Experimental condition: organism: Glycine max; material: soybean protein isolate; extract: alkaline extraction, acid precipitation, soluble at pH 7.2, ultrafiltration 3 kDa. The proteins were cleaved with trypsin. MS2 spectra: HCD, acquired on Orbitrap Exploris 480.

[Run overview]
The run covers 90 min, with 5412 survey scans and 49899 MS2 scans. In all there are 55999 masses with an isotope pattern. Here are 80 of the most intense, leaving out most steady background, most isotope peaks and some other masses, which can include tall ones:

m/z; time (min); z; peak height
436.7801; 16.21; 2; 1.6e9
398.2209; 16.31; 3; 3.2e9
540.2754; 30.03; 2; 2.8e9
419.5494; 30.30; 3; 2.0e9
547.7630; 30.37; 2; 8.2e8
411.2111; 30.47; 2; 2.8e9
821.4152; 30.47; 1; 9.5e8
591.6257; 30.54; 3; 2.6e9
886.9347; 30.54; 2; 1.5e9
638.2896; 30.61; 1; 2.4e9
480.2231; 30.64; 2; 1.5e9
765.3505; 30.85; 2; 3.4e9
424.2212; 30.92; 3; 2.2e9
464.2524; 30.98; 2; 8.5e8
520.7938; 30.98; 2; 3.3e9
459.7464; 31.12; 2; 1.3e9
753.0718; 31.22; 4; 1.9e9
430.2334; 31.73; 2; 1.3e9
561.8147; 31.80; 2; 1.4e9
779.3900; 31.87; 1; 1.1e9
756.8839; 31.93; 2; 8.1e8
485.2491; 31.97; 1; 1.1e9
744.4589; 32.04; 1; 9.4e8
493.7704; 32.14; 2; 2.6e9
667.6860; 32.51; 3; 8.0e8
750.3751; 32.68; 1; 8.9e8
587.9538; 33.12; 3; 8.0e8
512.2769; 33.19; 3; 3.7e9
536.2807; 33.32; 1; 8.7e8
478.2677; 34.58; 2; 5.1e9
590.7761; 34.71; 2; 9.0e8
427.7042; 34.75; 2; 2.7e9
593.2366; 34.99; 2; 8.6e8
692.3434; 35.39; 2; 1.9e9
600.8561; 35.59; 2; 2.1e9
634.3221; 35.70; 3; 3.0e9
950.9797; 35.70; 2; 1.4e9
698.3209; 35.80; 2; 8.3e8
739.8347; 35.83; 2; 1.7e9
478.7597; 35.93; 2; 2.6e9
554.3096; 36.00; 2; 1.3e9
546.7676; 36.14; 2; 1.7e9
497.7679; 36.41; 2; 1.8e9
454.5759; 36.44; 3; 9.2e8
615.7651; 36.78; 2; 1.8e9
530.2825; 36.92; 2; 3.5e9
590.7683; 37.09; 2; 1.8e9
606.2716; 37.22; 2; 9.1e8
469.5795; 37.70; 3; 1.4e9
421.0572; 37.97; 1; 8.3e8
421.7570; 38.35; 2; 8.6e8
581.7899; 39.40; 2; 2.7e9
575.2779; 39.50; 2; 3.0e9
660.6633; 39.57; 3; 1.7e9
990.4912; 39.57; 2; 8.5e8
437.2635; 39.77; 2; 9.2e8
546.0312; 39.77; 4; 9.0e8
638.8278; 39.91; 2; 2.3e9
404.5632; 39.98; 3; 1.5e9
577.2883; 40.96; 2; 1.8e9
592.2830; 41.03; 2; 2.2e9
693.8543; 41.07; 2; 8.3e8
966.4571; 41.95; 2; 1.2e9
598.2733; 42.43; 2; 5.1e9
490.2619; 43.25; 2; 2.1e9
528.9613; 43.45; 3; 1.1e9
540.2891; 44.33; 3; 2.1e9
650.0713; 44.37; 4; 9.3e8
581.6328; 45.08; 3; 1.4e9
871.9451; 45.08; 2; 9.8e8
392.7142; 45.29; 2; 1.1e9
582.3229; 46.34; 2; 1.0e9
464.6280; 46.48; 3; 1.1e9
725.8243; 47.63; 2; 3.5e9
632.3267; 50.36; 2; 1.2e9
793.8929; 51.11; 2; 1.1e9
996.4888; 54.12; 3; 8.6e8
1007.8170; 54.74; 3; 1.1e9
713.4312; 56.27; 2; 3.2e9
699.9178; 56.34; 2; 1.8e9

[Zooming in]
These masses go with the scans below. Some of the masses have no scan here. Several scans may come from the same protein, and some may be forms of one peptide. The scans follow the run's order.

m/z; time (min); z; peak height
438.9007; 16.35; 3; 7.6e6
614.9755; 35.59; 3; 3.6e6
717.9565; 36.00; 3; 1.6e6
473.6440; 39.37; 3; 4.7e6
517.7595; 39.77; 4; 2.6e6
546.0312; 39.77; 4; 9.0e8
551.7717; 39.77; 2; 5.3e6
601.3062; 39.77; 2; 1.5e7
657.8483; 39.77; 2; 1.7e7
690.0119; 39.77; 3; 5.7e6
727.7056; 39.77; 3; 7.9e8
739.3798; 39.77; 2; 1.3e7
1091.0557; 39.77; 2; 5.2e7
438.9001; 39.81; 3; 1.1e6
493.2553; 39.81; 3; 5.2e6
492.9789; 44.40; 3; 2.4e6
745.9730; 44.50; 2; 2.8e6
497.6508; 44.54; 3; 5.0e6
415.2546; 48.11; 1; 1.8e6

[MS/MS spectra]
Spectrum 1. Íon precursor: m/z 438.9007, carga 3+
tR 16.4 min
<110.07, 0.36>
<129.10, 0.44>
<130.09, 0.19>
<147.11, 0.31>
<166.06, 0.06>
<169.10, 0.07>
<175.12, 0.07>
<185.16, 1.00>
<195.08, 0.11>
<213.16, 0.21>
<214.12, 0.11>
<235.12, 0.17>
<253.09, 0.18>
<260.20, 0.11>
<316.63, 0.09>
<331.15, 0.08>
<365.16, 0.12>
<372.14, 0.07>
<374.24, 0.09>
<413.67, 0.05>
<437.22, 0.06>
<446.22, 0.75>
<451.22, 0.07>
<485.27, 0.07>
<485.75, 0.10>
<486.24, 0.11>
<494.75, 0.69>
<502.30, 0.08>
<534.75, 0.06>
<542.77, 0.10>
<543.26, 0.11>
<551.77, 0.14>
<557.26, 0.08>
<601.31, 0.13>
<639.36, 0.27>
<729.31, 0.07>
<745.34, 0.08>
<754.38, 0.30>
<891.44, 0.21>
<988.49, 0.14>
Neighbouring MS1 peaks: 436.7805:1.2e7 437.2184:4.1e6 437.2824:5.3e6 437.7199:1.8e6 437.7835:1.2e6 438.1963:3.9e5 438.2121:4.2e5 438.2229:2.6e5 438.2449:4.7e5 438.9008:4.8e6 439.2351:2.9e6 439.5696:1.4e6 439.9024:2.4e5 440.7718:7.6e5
Marked peaks:
- y1, 147.11
- y2, 260.20
- y3, 374.24
- y4, 502.30
- y5, 639.36
- y6, 754.38
- y7, 891.44
- y7^2, 446.22
- y8, 988.49
- y8^2, 494.75
- y9^2, 551.77
- y10^2, 601.31
- b2, 213.16
- y1-18, 129.10
- y1-17, 130.09
- y4-17, 485.27
- y7-18^2, 437.22
- y8-18^2, 485.75
- y9-18^2, 542.77
- y9-17^2, 543.26
- a2, 185.16
- int(VN), 214.12
- int(PH), 235.12
- int(HD), 253.09
- int(PHDHQN), 729.31
- H immonium, 110.07
- y8-18^2 iso1, 486.24
Match: LVNPHDHQNLK
Estimated probability: 99%
Competing matches: n/a
Source protein: Beta-conglycinin beta subunit 2 (CG-4, F7J077)

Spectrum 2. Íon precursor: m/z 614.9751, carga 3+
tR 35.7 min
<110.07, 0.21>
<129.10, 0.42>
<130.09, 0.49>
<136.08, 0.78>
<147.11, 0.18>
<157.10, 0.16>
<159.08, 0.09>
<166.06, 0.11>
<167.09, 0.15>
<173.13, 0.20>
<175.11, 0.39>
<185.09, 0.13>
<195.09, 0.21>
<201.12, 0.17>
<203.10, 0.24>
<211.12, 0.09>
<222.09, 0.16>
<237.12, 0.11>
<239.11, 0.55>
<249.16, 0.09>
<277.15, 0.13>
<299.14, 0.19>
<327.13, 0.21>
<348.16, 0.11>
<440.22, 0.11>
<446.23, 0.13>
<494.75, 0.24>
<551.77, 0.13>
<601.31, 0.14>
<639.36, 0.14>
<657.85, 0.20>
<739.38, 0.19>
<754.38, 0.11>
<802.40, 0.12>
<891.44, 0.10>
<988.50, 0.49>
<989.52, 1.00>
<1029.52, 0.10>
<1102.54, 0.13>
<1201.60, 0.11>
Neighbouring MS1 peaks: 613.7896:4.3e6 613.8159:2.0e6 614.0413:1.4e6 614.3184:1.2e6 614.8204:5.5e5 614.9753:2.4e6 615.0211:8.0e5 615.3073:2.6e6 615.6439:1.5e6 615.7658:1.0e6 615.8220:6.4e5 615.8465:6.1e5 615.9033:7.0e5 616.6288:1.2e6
Against scan 1, this peptide measures about 528.22 Da heavier. The peaks in common include that scan's y5, y6, y7, y7^2, y8, y8^2, y9^2 and y10^2.
Marked peaks:
- y1, 147.11
- y5, 639.36
- y6, 754.38
- y7, 891.44
- y7^2, 446.23
- y8, 988.50
- y8^2, 494.75
- y9, 1102.54
- y9^2, 551.77
- y10, 1201.60
- y10^2, 601.31
- y11^2, 657.85
- y12^2, 739.38
- b2, 203.10
- y1-18, 129.10
- y1-17, 130.09
- b2-18, 185.09
- b3-18, 348.16
- a2, 175.11
- int(YL-28), 249.16
- int(YL), 277.15
- int(YY-28), 299.14
- int(YY), 327.13
- int(YYL), 440.22
- H immonium, 110.07
- Y immonium, 136.08
Match: TTYYLVNPHDHQNLK
Estimated probability: 99%
Competing matches: n/a
Source protein: Beta-conglycinin beta subunit 2 (CG-4, F7J077)

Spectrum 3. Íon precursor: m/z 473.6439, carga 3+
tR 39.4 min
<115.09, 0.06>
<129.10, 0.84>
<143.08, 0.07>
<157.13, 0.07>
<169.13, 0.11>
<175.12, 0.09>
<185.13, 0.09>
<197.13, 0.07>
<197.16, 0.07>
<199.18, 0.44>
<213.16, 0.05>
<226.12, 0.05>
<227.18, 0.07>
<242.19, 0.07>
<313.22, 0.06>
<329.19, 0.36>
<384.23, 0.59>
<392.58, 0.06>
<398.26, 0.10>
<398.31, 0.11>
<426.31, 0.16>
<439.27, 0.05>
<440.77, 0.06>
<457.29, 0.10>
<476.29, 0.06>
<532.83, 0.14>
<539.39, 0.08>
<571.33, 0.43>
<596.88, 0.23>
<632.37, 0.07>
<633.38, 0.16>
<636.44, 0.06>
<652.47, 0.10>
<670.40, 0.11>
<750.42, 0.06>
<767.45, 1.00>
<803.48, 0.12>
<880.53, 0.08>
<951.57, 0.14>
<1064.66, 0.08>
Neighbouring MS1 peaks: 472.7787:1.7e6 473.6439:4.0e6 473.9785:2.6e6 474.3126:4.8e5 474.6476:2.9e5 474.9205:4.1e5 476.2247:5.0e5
Marked peaks:
- y1, 175.12
- y3, 329.19
- y4, 457.29
- y5, 571.33
- y6, 670.40
- y7, 767.45
- y7^2, 384.23
- y8, 880.53
- y8^2, 440.77
- y9, 951.57
- y9^2, 476.29
- y10, 1064.66
- y10^2, 532.83
- y11^2, 596.88
- y11^3, 398.26
- b2, 227.18
- b5, 539.39
- b6, 652.47
- y7-17, 750.42
- b3-18^2, 169.13
- a2, 199.18
- int(LA-28), 157.13
- int(LA), 185.13
- int(PV), 197.13
- int(IK), 242.19
- int(KLA), 313.22
- int(IKLA), 426.31
- int(PVNK), 439.27
Match: IIKLAIPVNKPGR
Estimated probability: 99%
Competing matches: n/a
Source protein: Beta-conglycinin beta subunit 2 (CG-4, F7J077)

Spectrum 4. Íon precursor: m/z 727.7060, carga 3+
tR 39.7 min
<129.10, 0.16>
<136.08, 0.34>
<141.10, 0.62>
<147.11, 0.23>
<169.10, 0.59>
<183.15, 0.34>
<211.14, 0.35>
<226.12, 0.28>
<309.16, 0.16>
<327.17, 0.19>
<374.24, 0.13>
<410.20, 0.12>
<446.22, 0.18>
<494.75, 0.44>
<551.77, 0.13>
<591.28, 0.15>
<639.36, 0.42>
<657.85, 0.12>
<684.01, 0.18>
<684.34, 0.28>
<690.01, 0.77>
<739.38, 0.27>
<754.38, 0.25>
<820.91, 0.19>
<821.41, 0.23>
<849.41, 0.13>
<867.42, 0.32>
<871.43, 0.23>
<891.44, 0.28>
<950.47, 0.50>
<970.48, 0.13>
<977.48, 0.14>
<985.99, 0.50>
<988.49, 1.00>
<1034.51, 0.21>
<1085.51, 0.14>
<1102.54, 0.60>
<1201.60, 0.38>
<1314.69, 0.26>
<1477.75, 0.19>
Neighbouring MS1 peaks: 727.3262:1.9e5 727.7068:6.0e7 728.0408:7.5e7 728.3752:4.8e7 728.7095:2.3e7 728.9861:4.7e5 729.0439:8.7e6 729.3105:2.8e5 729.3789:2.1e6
Compared with scan 2, this peptide measures about 338.19 Da heavier. The peaks in common include scan 2's y7^2, y8, y8^2, y9, y9^2, y10, y11^2 and y12^2.
Marked peaks:
- y1, 147.11
- y3, 374.24
- y5, 639.36
- y6, 754.38
- y7, 891.44
- y7^2, 446.22
- y8, 988.49
- y8^2, 494.75
- y9, 1102.54
- y9^2, 551.77
- y10, 1201.60
- y11, 1314.69
- y11^2, 657.85
- y12, 1477.75
- y12^2, 739.38
- y13^2, 820.91
- y14^2, 871.43
- y16^2, 950.47
- y17^2, 985.99
- y18^2, 1034.51
- y18^3, 690.01
- b2, 211.14
- b8, 867.42
- y1-18, 129.10
- y8-18, 970.48
- y9-17, 1085.51
- y17-17^2, 977.48
- b8-18, 849.41
- a2, 183.15
- int(PA-28), 141.10
- int(PA), 169.10
- int(PAG), 226.12
- int(PAGT), 327.17
- int(PAGTTY), 591.28
- Y immonium, 136.08
- y13^2 iso1, 821.41
Match: IPAGTTYYLVNPHDHQNLK
Estimated probability: 99%
Competing matches: n/a
Source protein: Beta-conglycinin beta subunit 2 (CG-4, F7J077)

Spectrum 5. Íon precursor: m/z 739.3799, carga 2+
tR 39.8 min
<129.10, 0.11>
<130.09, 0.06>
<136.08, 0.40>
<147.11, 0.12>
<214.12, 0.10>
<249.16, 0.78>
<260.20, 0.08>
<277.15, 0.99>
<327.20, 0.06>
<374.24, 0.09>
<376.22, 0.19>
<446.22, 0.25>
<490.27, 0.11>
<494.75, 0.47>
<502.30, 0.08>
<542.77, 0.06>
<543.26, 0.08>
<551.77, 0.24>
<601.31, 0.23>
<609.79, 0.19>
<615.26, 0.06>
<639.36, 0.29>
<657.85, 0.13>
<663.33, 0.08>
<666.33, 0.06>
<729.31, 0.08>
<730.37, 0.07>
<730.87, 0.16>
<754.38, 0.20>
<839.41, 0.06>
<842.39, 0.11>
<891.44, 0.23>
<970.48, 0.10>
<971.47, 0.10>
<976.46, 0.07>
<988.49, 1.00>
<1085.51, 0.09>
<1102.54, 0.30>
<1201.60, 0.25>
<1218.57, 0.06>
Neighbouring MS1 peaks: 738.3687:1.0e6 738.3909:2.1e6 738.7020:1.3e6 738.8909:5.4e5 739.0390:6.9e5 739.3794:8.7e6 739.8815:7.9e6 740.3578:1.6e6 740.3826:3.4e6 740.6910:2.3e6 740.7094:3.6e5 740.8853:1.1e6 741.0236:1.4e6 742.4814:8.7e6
Compared with scan 1, this peptide measures about 163.06 Da heavier. Recurring here: that scan's y5, y6, y7, y7^2, y8, y8^2, y9^2 and y10^2. Moved by the same mass: scan 1's b2 to 376.22 (b3 here).
Marked peaks:
- y1, 147.11
- y2, 260.20
- y3, 374.24
- y4, 502.30
- y5, 639.36
- y6, 754.38
- y7, 891.44
- y7^2, 446.22
- y8, 988.49
- y8^2, 494.75
- y9, 1102.54
- y9^2, 551.77
- y10, 1201.60
- y10^2, 601.31
- y11^2, 657.85
- b2, 277.15
- b3, 376.22
- b4, 490.27
- b7, 839.41
- b8, 976.46
- b10, 1218.57
- b10^2, 609.79
- b11^2, 666.33
- y1-18, 129.10
- y1-17, 130.09
- y8-18, 970.48
- y8-17, 971.47
- y9-17, 1085.51
- y9-18^2, 542.77
- y9-17^2, 543.26
- a2, 249.16
- precursor-18^2, 730.37
- precursor-17^2, 730.87
- int(VN), 214.12
- int(LVN), 327.20
- int(PHDHQ), 615.26
- int(PHDHQN), 729.31
- Y immonium, 136.08
Match: YLVNPHDHQNLK
Estimated probability: 99%
Competing matches: n/a
Source protein: Beta-conglycinin beta subunit 2 (CG-4, F7J077)

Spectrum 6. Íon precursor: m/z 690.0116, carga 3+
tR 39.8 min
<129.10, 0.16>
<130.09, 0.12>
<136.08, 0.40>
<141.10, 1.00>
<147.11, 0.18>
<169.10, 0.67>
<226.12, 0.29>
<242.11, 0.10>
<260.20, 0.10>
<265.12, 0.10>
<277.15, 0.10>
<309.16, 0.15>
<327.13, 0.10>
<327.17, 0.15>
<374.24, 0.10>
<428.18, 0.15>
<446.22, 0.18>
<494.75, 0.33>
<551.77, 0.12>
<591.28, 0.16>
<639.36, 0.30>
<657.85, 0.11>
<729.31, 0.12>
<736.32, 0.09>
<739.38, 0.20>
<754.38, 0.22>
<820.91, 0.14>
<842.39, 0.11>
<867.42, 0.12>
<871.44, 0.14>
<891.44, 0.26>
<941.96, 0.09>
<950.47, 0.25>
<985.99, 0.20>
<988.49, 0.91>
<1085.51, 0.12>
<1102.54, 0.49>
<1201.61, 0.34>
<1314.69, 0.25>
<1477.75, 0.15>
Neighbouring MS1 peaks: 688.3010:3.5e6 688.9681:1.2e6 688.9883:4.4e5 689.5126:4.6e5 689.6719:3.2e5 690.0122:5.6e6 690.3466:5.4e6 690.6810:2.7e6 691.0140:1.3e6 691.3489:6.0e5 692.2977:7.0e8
Against scan 4, the neutral mass is about 113.08 Da lighter. The two peak together, so the shorter may have broken off the longer in the ion source. Recurring here: that scan's y11, y11^2, y12, y12^2, y13^2, y14^2, y16^2 and y17^2.
Marked peaks:
- y1, 147.11
- y2, 260.20
- y3, 374.24
- y5, 639.36
- y6, 754.38
- y7, 891.44
- y7^2, 446.22
- y8, 988.49
- y8^2, 494.75
- y9, 1102.54
- y9^2, 551.77
- y10, 1201.61
- y11, 1314.69
- y11^2, 657.85
- y12, 1477.75
- y12^2, 739.38
- y13^2, 820.91
- y14^2, 871.44
- y16^2, 950.47
- y17^2, 985.99
- b2, 169.10
- b3, 226.12
- b4, 327.17
- b6, 591.28
- b8, 867.42
- y1-18, 129.10
- y1-17, 130.09
- y9-17, 1085.51
- y16-17^2, 941.96
- b4-18, 309.16
- a2, 141.10
- int(TY), 265.12
- int(YL), 277.15
- int(YY), 327.13
- int(TYY), 428.18
- int(PHDHQN), 729.31
- Y immonium, 136.08
Match: PAGTTYYLVNPHDHQNLK
Estimated probability: 99%
Competing matches: n/a
Source protein: Beta-conglycinin beta subunit 2 (CG-4, F7J077)

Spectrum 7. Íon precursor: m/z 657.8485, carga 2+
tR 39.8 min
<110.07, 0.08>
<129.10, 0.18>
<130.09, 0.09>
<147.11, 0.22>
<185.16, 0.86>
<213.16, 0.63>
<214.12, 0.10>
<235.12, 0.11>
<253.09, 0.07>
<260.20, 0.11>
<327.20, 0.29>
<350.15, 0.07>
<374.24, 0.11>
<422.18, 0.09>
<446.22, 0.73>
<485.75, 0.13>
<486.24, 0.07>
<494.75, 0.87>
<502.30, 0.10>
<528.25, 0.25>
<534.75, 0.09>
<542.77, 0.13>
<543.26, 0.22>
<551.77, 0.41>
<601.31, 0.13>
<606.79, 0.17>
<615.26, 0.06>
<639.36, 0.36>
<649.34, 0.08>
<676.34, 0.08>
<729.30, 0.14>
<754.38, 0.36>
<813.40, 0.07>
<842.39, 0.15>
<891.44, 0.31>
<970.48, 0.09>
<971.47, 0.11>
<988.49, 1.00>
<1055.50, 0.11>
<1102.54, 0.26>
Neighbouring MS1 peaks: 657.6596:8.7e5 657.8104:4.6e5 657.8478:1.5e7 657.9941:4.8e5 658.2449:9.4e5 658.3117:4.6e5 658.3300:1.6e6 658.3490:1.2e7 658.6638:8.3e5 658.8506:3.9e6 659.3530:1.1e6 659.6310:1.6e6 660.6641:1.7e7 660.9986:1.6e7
The same neutral mass as scan 1, at another charge, but 23 min later. Shared peaks include scan 1's y5, y6, y7, y7^2, y8, y8^2, y9^2 and y10^2.
Marked peaks:
- y1, 147.11
- y2, 260.20
- y3, 374.24
- y4, 502.30
- y5, 639.36
- y6, 754.38
- y7, 891.44
- y7^2, 446.22
- y8, 988.49
- y8^2, 494.75
- y9, 1102.54
- y9^2, 551.77
- y10^2, 601.31
- b2, 213.16
- b3, 327.20
- b6, 676.34
- b7, 813.40
- b9, 1055.50
- b9^2, 528.25
- y1-18, 129.10
- y1-17, 130.09
- y8-18, 970.48
- y8-17, 971.47
- y8-18^2, 485.75
- y8-17^2, 486.24
- y9-18^2, 542.77
- y9-17^2, 543.26
- a2, 185.16
- precursor-17^2, 649.34
- int(VN), 214.12
- int(PH), 235.12
- int(HD), 253.09
- int(PHD), 350.15
- int(PHDHQ), 615.26
- int(PHDHQN), 729.30
- H immonium, 110.07
Match: LVNPHDHQNLK
Estimated probability: 99%
Competing matches: n/a
Source protein: Beta-conglycinin beta subunit 2 (CG-4, F7J077)

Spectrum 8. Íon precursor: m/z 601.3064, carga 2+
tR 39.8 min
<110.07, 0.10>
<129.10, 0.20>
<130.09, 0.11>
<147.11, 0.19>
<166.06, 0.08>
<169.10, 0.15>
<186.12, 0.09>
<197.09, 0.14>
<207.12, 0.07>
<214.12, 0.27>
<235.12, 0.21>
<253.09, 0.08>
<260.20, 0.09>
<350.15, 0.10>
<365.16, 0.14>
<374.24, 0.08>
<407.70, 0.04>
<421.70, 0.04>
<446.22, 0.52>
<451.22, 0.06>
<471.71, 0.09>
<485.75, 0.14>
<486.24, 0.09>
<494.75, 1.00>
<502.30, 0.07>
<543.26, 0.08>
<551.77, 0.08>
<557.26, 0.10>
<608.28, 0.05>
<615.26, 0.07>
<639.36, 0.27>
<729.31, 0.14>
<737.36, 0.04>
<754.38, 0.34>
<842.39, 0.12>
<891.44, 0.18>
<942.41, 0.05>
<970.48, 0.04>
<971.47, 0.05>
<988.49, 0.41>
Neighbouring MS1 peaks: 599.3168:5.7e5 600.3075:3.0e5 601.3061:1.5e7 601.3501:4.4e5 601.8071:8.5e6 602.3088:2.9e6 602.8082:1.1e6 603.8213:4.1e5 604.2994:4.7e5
Against scan 1, the neutral mass is about 113.08 Da lighter. Recurring here: that scan's y4, y5, y6, y7, y7^2, y8, y8^2 and y9^2.
Marked peaks:
- y1, 147.11
- y2, 260.20
- y3, 374.24
- y4, 502.30
- y5, 639.36
- y6, 754.38
- y7, 891.44
- y7^2, 446.22
- y8, 988.49
- y8^2, 494.75
- y9^2, 551.77
- b2, 214.12
- b8, 942.41
- b8^2, 471.71
- y1-18, 129.10
- y1-17, 130.09
- y6-17, 737.36
- y8-18, 970.48
- y8-17, 971.47
- y8-18^2, 485.75
- y8-17^2, 486.24
- y9-17^2, 543.26
- b2-17, 197.09
- a2, 186.12
- int(PH-28), 207.12
- int(PH), 235.12
- int(HD), 253.09
- int(PHD), 350.15
- int(PHDHQ), 615.26
- int(PHDHQN), 729.31
- H immonium, 110.07
Match: VNPHDHQNLK
Estimated probability: 99%
Competing matches: n/a
Source protein: Beta-conglycinin beta subunit 2 (CG-4, F7J077)

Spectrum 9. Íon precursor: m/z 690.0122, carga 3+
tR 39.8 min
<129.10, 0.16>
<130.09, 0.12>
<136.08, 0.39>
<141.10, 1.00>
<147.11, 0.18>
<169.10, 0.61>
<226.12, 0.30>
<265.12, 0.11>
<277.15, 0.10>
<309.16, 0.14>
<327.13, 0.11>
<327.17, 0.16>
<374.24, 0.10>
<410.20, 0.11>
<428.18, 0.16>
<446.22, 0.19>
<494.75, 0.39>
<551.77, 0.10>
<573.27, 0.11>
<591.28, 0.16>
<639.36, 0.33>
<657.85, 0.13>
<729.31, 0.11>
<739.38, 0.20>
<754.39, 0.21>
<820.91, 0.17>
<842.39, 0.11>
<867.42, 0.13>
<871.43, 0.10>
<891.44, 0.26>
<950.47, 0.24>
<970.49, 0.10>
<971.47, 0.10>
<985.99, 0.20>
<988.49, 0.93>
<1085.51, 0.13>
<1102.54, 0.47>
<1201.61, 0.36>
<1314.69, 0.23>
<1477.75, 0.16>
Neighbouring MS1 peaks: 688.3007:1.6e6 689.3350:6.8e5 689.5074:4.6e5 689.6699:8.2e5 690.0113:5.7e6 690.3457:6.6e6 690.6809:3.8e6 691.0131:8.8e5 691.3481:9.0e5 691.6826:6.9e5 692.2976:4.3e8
Same precursor as scan 6 and at about the same time. The peaks in common include scan 6's y11, y11^2, y12, y12^2, y13^2, y14^2, y16^2 and y17^2.
Marked peaks:
- y1, 147.11
- y3, 374.24
- y5, 639.36
- y6, 754.39
- y7, 891.44
- y7^2, 446.22
- y8, 988.49
- y8^2, 494.75
- y9, 1102.54
- y9^2, 551.77
- y10, 1201.61
- y11, 1314.69
- y11^2, 657.85
- y12, 1477.75
- y12^2, 739.38
- y13^2, 820.91
- y14^2, 871.43
- y16^2, 950.47
- y17^2, 985.99
- b2, 169.10
- b3, 226.12
- b4, 327.17
- b6, 591.28
- b8, 867.42
- y1-18, 129.10
- y1-17, 130.09
- y8-18, 970.49
- y8-17, 971.47
- y9-17, 1085.51
- b4-18, 309.16
- b5-18, 410.20
- b6-18, 573.27
- a2, 141.10
- int(TY), 265.12
- int(YL), 277.15
- int(YY), 327.13
- int(TYY), 428.18
- int(PHDHQN), 729.31
- Y immonium, 136.08
Match: PAGTTYYLVNPHDHQNLK
Estimated probability: 99%
Competing matches: n/a
Source protein: Beta-conglycinin beta subunit 2 (CG-4, F7J077)

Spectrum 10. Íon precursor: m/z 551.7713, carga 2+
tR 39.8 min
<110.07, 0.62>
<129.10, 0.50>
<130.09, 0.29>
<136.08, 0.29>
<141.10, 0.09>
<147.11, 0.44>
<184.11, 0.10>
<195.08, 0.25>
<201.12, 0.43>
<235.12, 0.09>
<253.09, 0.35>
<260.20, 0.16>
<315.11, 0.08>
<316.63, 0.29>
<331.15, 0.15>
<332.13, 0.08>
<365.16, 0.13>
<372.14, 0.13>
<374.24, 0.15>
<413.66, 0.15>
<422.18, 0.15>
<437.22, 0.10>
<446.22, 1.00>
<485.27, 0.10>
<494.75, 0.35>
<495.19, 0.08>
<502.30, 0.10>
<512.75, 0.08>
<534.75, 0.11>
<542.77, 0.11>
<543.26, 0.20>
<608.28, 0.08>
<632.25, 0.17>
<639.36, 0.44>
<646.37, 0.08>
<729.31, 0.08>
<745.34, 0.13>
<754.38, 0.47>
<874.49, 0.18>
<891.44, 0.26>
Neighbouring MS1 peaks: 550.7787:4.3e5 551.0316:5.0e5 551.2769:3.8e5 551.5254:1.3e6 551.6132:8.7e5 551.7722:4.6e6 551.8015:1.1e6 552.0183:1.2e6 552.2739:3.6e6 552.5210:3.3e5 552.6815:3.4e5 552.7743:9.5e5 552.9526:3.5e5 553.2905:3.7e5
Relative to scan 8, the neutral mass is about 99.07 Da lighter. The two peak together, so the shorter may have broken off the longer in the ion source. Recurring here: that scan's y2, y3, y4, y5, y6, y7, y7^2 and y8^2. Shifted by that mass, divided by the ion's charge: scan 8's b8^2 to 422.18 (b7^2 here).
Marked peaks:
- y1, 147.11
- y2, 260.20
- y3, 374.24
- y4, 502.30
- y5, 639.36
- y6, 754.38
- y7, 891.44
- y7^2, 446.22
- y8^2, 494.75
- b6, 729.31
- b6^2, 365.16
- b7^2, 422.18
- y1-18, 129.10
- y1-17, 130.09
- y4-17, 485.27
- y7-18^2, 437.22
- b2-17, 195.08
- b3-18, 331.15
- b3-17, 332.13
- b7-17^2, 413.66
- a2, 184.11
- precursor-18^2, 542.77
- precursor-17^2, 543.26
- int(PH), 235.12
- int(HD), 253.09
- int(DHQN), 495.19
- H immonium, 110.07
Match: NPHDHQNLK
Estimated probability: 99%
Competing matches: n/a
Source protein: Beta-conglycinin beta subunit 2 (CG-4, F7J077)

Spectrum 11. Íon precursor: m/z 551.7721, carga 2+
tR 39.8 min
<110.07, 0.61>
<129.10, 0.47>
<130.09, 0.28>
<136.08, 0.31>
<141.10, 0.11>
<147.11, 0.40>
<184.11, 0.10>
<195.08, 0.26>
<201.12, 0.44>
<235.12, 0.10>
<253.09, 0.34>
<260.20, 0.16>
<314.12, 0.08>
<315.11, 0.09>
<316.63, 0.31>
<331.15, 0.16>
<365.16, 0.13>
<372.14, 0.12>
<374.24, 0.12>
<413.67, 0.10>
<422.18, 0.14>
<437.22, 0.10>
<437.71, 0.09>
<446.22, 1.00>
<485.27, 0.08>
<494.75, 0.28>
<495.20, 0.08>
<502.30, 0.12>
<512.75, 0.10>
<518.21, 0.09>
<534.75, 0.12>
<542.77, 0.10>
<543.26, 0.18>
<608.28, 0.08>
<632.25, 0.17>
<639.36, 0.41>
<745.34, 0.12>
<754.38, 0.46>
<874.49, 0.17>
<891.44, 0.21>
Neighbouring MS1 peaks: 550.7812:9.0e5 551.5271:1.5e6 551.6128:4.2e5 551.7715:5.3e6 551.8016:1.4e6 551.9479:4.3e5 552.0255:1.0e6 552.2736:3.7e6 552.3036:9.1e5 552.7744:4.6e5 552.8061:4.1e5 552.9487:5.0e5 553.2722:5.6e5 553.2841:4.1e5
Same precursor as scan 10 and at about the same time. Shared peaks include that scan's y2, y3, y4, y5, y6, y7, y7^2 and y8^2.
Marked peaks:
- y1, 147.11
- y2, 260.20
- y3, 374.24
- y4, 502.30
- y5, 639.36
- y6, 754.38
- y7, 891.44
- y7^2, 446.22
- y8^2, 494.75
- b6^2, 365.16
- b7^2, 422.18
- y1-18, 129.10
- y1-17, 130.09
- y4-17, 485.27
- y7-18^2, 437.22
- y7-17^2, 437.71
- b2-17, 195.08
- b3-18, 331.15
- b7-17^2, 413.67
- a2, 184.11
- precursor-18^2, 542.77
- precursor-17^2, 543.26
- int(PH), 235.12
- int(HD), 253.09
- int(DHQN), 495.20
- int(HDHQ), 518.21
- H immonium, 110.07
Match: NPHDHQNLK
Estimated probability: 99%
Competing matches: n/a
Source protein: Beta-conglycinin beta subunit 2 (CG-4, F7J077)

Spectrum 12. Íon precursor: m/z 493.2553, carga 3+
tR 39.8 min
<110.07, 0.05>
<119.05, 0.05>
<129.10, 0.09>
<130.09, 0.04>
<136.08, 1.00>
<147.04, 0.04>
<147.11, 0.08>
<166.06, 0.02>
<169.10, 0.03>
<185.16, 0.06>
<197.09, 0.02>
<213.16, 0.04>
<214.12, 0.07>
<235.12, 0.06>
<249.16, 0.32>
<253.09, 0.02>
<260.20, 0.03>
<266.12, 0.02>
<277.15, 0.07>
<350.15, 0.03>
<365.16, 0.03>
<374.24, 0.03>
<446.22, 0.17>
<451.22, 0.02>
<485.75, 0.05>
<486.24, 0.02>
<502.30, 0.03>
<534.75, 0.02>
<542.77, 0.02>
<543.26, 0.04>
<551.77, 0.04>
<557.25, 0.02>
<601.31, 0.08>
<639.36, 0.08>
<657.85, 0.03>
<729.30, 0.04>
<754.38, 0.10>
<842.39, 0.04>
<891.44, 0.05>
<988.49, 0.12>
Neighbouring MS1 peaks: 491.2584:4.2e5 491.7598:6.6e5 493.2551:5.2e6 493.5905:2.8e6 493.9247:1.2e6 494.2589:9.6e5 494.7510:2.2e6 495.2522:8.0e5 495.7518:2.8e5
The same neutral mass as scan 5, in a different charge state and at about the same time. The peaks in common include scan 5's y5, y6, y7, y7^2, y8, y9^2, y10^2 and y11^2.
Marked peaks:
- y1, 147.11
- y2, 260.20
- y3, 374.24
- y4, 502.30
- y5, 639.36
- y6, 754.38
- y7, 891.44
- y7^2, 446.22
- y8, 988.49
- y9^2, 551.77
- y10^2, 601.31
- y11^2, 657.85
- b2, 277.15
- y1-18, 129.10
- y1-17, 130.09
- y8-18^2, 485.75
- y8-17^2, 486.24
- y9-18^2, 542.77
- y9-17^2, 543.26
- a2, 249.16
- int(LV-28), 185.16
- int(LV), 213.16
- int(VN), 214.12
- int(PH), 235.12
- int(HD), 253.09
- int(HQ), 266.12
- int(PHD), 350.15
- int(PHDHQN), 729.30
- H immonium, 110.07
- Y immonium, 136.08
Match: YLVNPHDHQNLK
Estimated probability: 99%
Competing matches: n/a
Source protein: Beta-conglycinin beta subunit 2 (CG-4, F7J077)

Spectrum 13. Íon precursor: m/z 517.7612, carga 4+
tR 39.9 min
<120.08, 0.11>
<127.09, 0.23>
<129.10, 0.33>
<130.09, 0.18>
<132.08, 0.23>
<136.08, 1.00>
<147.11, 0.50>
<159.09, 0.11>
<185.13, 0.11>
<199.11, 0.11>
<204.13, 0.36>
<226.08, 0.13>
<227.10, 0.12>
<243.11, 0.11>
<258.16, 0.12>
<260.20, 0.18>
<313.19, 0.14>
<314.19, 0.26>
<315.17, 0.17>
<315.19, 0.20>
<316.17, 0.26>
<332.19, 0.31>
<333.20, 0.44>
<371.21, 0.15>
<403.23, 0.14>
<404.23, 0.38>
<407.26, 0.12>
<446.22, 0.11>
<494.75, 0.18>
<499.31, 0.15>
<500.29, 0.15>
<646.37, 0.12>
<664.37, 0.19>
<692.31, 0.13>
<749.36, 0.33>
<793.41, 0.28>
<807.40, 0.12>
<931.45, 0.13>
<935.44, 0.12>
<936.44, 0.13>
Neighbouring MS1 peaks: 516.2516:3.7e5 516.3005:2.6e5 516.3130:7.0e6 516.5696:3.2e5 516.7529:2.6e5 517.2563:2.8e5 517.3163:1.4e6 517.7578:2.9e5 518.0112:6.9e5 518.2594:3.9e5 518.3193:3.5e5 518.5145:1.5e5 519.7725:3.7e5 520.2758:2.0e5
The same neutral mass as scan 9, in a different charge state and at about the same time. Shared peaks include that scan's y1, y7^2 and y8^2.
Marked peaks:
- y1, 147.11
- y2, 260.20
- y7^2, 446.22
- y8^2, 494.75
- y1-18, 129.10
- y1-17, 130.09
- Y immonium, 136.08
Match: PAGTTYYLVNPHDHQNLK
Estimated probability: 60%
Competing matches: something unlisted (40%)
Source protein: Beta-conglycinin beta subunit 2 (CG-4, F7J077), if the peptide is right

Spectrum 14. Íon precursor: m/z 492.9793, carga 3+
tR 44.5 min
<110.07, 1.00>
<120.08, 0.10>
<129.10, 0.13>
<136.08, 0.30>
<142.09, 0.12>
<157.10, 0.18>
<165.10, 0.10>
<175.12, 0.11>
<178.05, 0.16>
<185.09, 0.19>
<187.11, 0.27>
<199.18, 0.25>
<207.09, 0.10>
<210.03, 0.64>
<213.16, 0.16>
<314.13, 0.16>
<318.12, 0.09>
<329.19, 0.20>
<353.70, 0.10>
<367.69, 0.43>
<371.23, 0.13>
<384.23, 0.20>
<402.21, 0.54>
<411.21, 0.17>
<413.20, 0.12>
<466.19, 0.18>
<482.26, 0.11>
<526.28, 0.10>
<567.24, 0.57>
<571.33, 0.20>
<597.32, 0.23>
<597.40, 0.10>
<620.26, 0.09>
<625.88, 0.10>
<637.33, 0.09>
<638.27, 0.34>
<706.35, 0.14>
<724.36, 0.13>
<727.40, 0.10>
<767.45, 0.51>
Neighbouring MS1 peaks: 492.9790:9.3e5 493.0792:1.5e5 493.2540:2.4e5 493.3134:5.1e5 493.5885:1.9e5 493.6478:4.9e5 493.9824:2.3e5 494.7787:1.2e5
Compared with scan 3, this peptide measures about 58.01 Da heavier. The peaks in common include that scan's y1, y3, y5, y7 and y7^2. Shifted by that mass, divided by the ion's charge: that scan's b5 to 597.40, y11^2 to 625.88.
Marked peaks:
- y1, 175.12
- y3, 329.19
- y3^2, 165.10
- y5, 571.33
- y7, 767.45
- y7^2, 384.23
- y11^2, 625.88
- b5, 597.40
- a2, 199.18
Match: IIK[+58.0055]LAIPVNKPGR
Estimated probability: 70%
Competing matches: something unlisted (30%)
Source protein: Beta-conglycinin beta subunit 2 (CG-4, F7J077), if the peptide is right

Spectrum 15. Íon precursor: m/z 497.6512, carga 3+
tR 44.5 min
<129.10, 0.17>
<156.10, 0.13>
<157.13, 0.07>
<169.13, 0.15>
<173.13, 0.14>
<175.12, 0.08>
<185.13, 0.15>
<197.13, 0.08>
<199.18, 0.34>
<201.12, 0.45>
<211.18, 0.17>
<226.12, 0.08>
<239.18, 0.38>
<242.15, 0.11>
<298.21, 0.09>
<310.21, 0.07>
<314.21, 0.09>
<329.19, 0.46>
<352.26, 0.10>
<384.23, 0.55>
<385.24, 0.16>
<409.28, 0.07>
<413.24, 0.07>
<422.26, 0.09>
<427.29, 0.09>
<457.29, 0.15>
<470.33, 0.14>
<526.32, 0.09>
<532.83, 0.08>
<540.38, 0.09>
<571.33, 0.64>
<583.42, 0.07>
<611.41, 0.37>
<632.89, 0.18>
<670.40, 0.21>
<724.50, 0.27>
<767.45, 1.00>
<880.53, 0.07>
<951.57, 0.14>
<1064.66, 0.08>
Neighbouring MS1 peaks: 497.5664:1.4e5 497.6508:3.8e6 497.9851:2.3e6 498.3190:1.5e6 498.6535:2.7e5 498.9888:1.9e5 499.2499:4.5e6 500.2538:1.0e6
Relative to scan 3, this peptide measures about 72.02 Da heavier. The peaks in common include scan 3's y5, y6, y7, y7^2, y8, y9, y10 and y10^2. Moved by the same mass, divided by the ion's charge: scan 3's b5 to 611.41, b6 to 724.50, y11^2 to 632.89, y11^3 to 422.26.
Marked peaks:
- y1, 175.12
- y3, 329.19
- y4, 457.29
- y5, 571.33
- y6, 670.40
- y7, 767.45
- y7^2, 384.23
- y8, 880.53
- y9, 951.57
- y10, 1064.66
- y10^2, 532.83
- y11^2, 632.89
- y11^3, 422.26
- b3, 427.29
- b4, 540.38
- b5, 611.41
- b6, 724.50
- b3-18, 409.28
- a2, 199.18
- a5, 583.42
- int(LA-28), 157.13
- int(PV-28), 169.13
- int(LA), 185.13
- int(PV), 197.13
- int(LAI), 298.21
- int(IPV), 310.21
- int(IK[+72.0211]), 314.21
- int(K[+72.0211]LA), 385.24
Match: IIK[+72.0211]LAIPVNKPGR
Estimated probability: 75%
Competing matches: something unlisted (25%)
Source protein: Beta-conglycinin beta subunit 2 (CG-4, F7J077), if the peptide is right

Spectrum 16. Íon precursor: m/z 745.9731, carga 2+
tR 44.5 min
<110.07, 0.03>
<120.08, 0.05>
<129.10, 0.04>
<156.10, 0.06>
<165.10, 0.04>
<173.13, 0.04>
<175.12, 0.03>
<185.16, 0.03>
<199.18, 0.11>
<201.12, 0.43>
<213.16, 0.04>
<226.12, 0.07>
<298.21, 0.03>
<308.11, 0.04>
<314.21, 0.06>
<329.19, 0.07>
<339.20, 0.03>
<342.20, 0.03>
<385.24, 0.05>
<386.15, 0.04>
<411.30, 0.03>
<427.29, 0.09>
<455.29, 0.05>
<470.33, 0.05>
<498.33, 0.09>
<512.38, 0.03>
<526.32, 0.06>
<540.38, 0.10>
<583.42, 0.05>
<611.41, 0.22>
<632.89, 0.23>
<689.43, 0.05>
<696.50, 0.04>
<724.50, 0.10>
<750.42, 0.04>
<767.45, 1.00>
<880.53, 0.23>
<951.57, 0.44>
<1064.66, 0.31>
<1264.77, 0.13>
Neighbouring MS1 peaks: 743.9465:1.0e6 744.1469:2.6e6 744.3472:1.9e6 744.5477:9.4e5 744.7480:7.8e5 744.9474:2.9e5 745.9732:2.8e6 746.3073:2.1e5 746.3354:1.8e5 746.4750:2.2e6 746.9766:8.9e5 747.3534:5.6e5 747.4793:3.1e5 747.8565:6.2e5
Relative to scan 3, this peptide measures about 72.02 Da heavier. The peaks in common include scan 3's y1, y3, y7, y8, y9 and y10. Moved by the same mass, divided by the ion's charge: scan 3's b5 to 611.41, b6 to 724.50, y11^2 to 632.89.
Marked peaks:
- y1, 175.12
- y3, 329.19
- y7, 767.45
- y8, 880.53
- y9, 951.57
- y10, 1064.66
- y11, 1264.77
- y11^2, 632.89
- y12^2, 689.43
- b3, 427.29
- b4, 540.38
- b5, 611.41
- b6, 724.50
- y7-17, 750.42
- a2, 199.18
- a4, 512.38
- a5, 583.42
- a6, 696.50
- int(LAI), 298.21
- int(IK[+72.0211]), 314.21
- int(K[+72.0211]LA), 385.24
- int(IK[+72.0211]LA), 498.33
Match: IIK[+72.0211]LAIPVNKPGR
Estimated probability: 75%
Competing matches: something unlisted (25%)
Source protein: Beta-conglycinin beta subunit 2 (CG-4, F7J077), if the peptide is right

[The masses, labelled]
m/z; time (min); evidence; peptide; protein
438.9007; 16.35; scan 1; LVNPHDHQNLK; CG-4
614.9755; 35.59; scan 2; TTYYLVNPHDHQNLK; CG-4
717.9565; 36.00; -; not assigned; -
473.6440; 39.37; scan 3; IIKLAIPVNKPGR; CG-4
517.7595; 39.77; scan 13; PAGTTYYLVNPHDHQNLK (uncertain); CG-4, if the peptide is right
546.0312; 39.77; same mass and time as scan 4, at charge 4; IPAGTTYYLVNPHDHQNLK; CG-4
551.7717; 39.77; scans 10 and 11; NPHDHQNLK; CG-4
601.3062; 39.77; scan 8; VNPHDHQNLK; CG-4
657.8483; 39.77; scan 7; LVNPHDHQNLK; CG-4
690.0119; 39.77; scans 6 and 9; PAGTTYYLVNPHDHQNLK; CG-4
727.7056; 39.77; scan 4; IPAGTTYYLVNPHDHQNLK; CG-4
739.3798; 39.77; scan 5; YLVNPHDHQNLK; CG-4
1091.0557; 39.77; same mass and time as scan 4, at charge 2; IPAGTTYYLVNPHDHQNLK; CG-4
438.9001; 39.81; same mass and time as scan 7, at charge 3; LVNPHDHQNLK; CG-4
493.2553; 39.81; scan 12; YLVNPHDHQNLK; CG-4
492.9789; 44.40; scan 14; IIK[+58.0055]LAIPVNKPGR (uncertain); CG-4, if the peptide is right
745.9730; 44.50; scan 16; IIK[+72.0211]LAIPVNKPGR (uncertain); CG-4, if the peptide is right
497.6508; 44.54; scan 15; IIK[+72.0211]LAIPVNKPGR (uncertain); CG-4, if the peptide is right
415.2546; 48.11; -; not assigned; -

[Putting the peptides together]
- Scans 1, 2, 3, 4, 5, 6, 7, 8, 9, 10, 11 and 12: 8 peptides of Beta-conglycinin beta subunit 2 (CG-4, F7J077). These scans cover residues 126-157 of its 439 residues. Scans 13, 14, 15 and 16 may belong here too.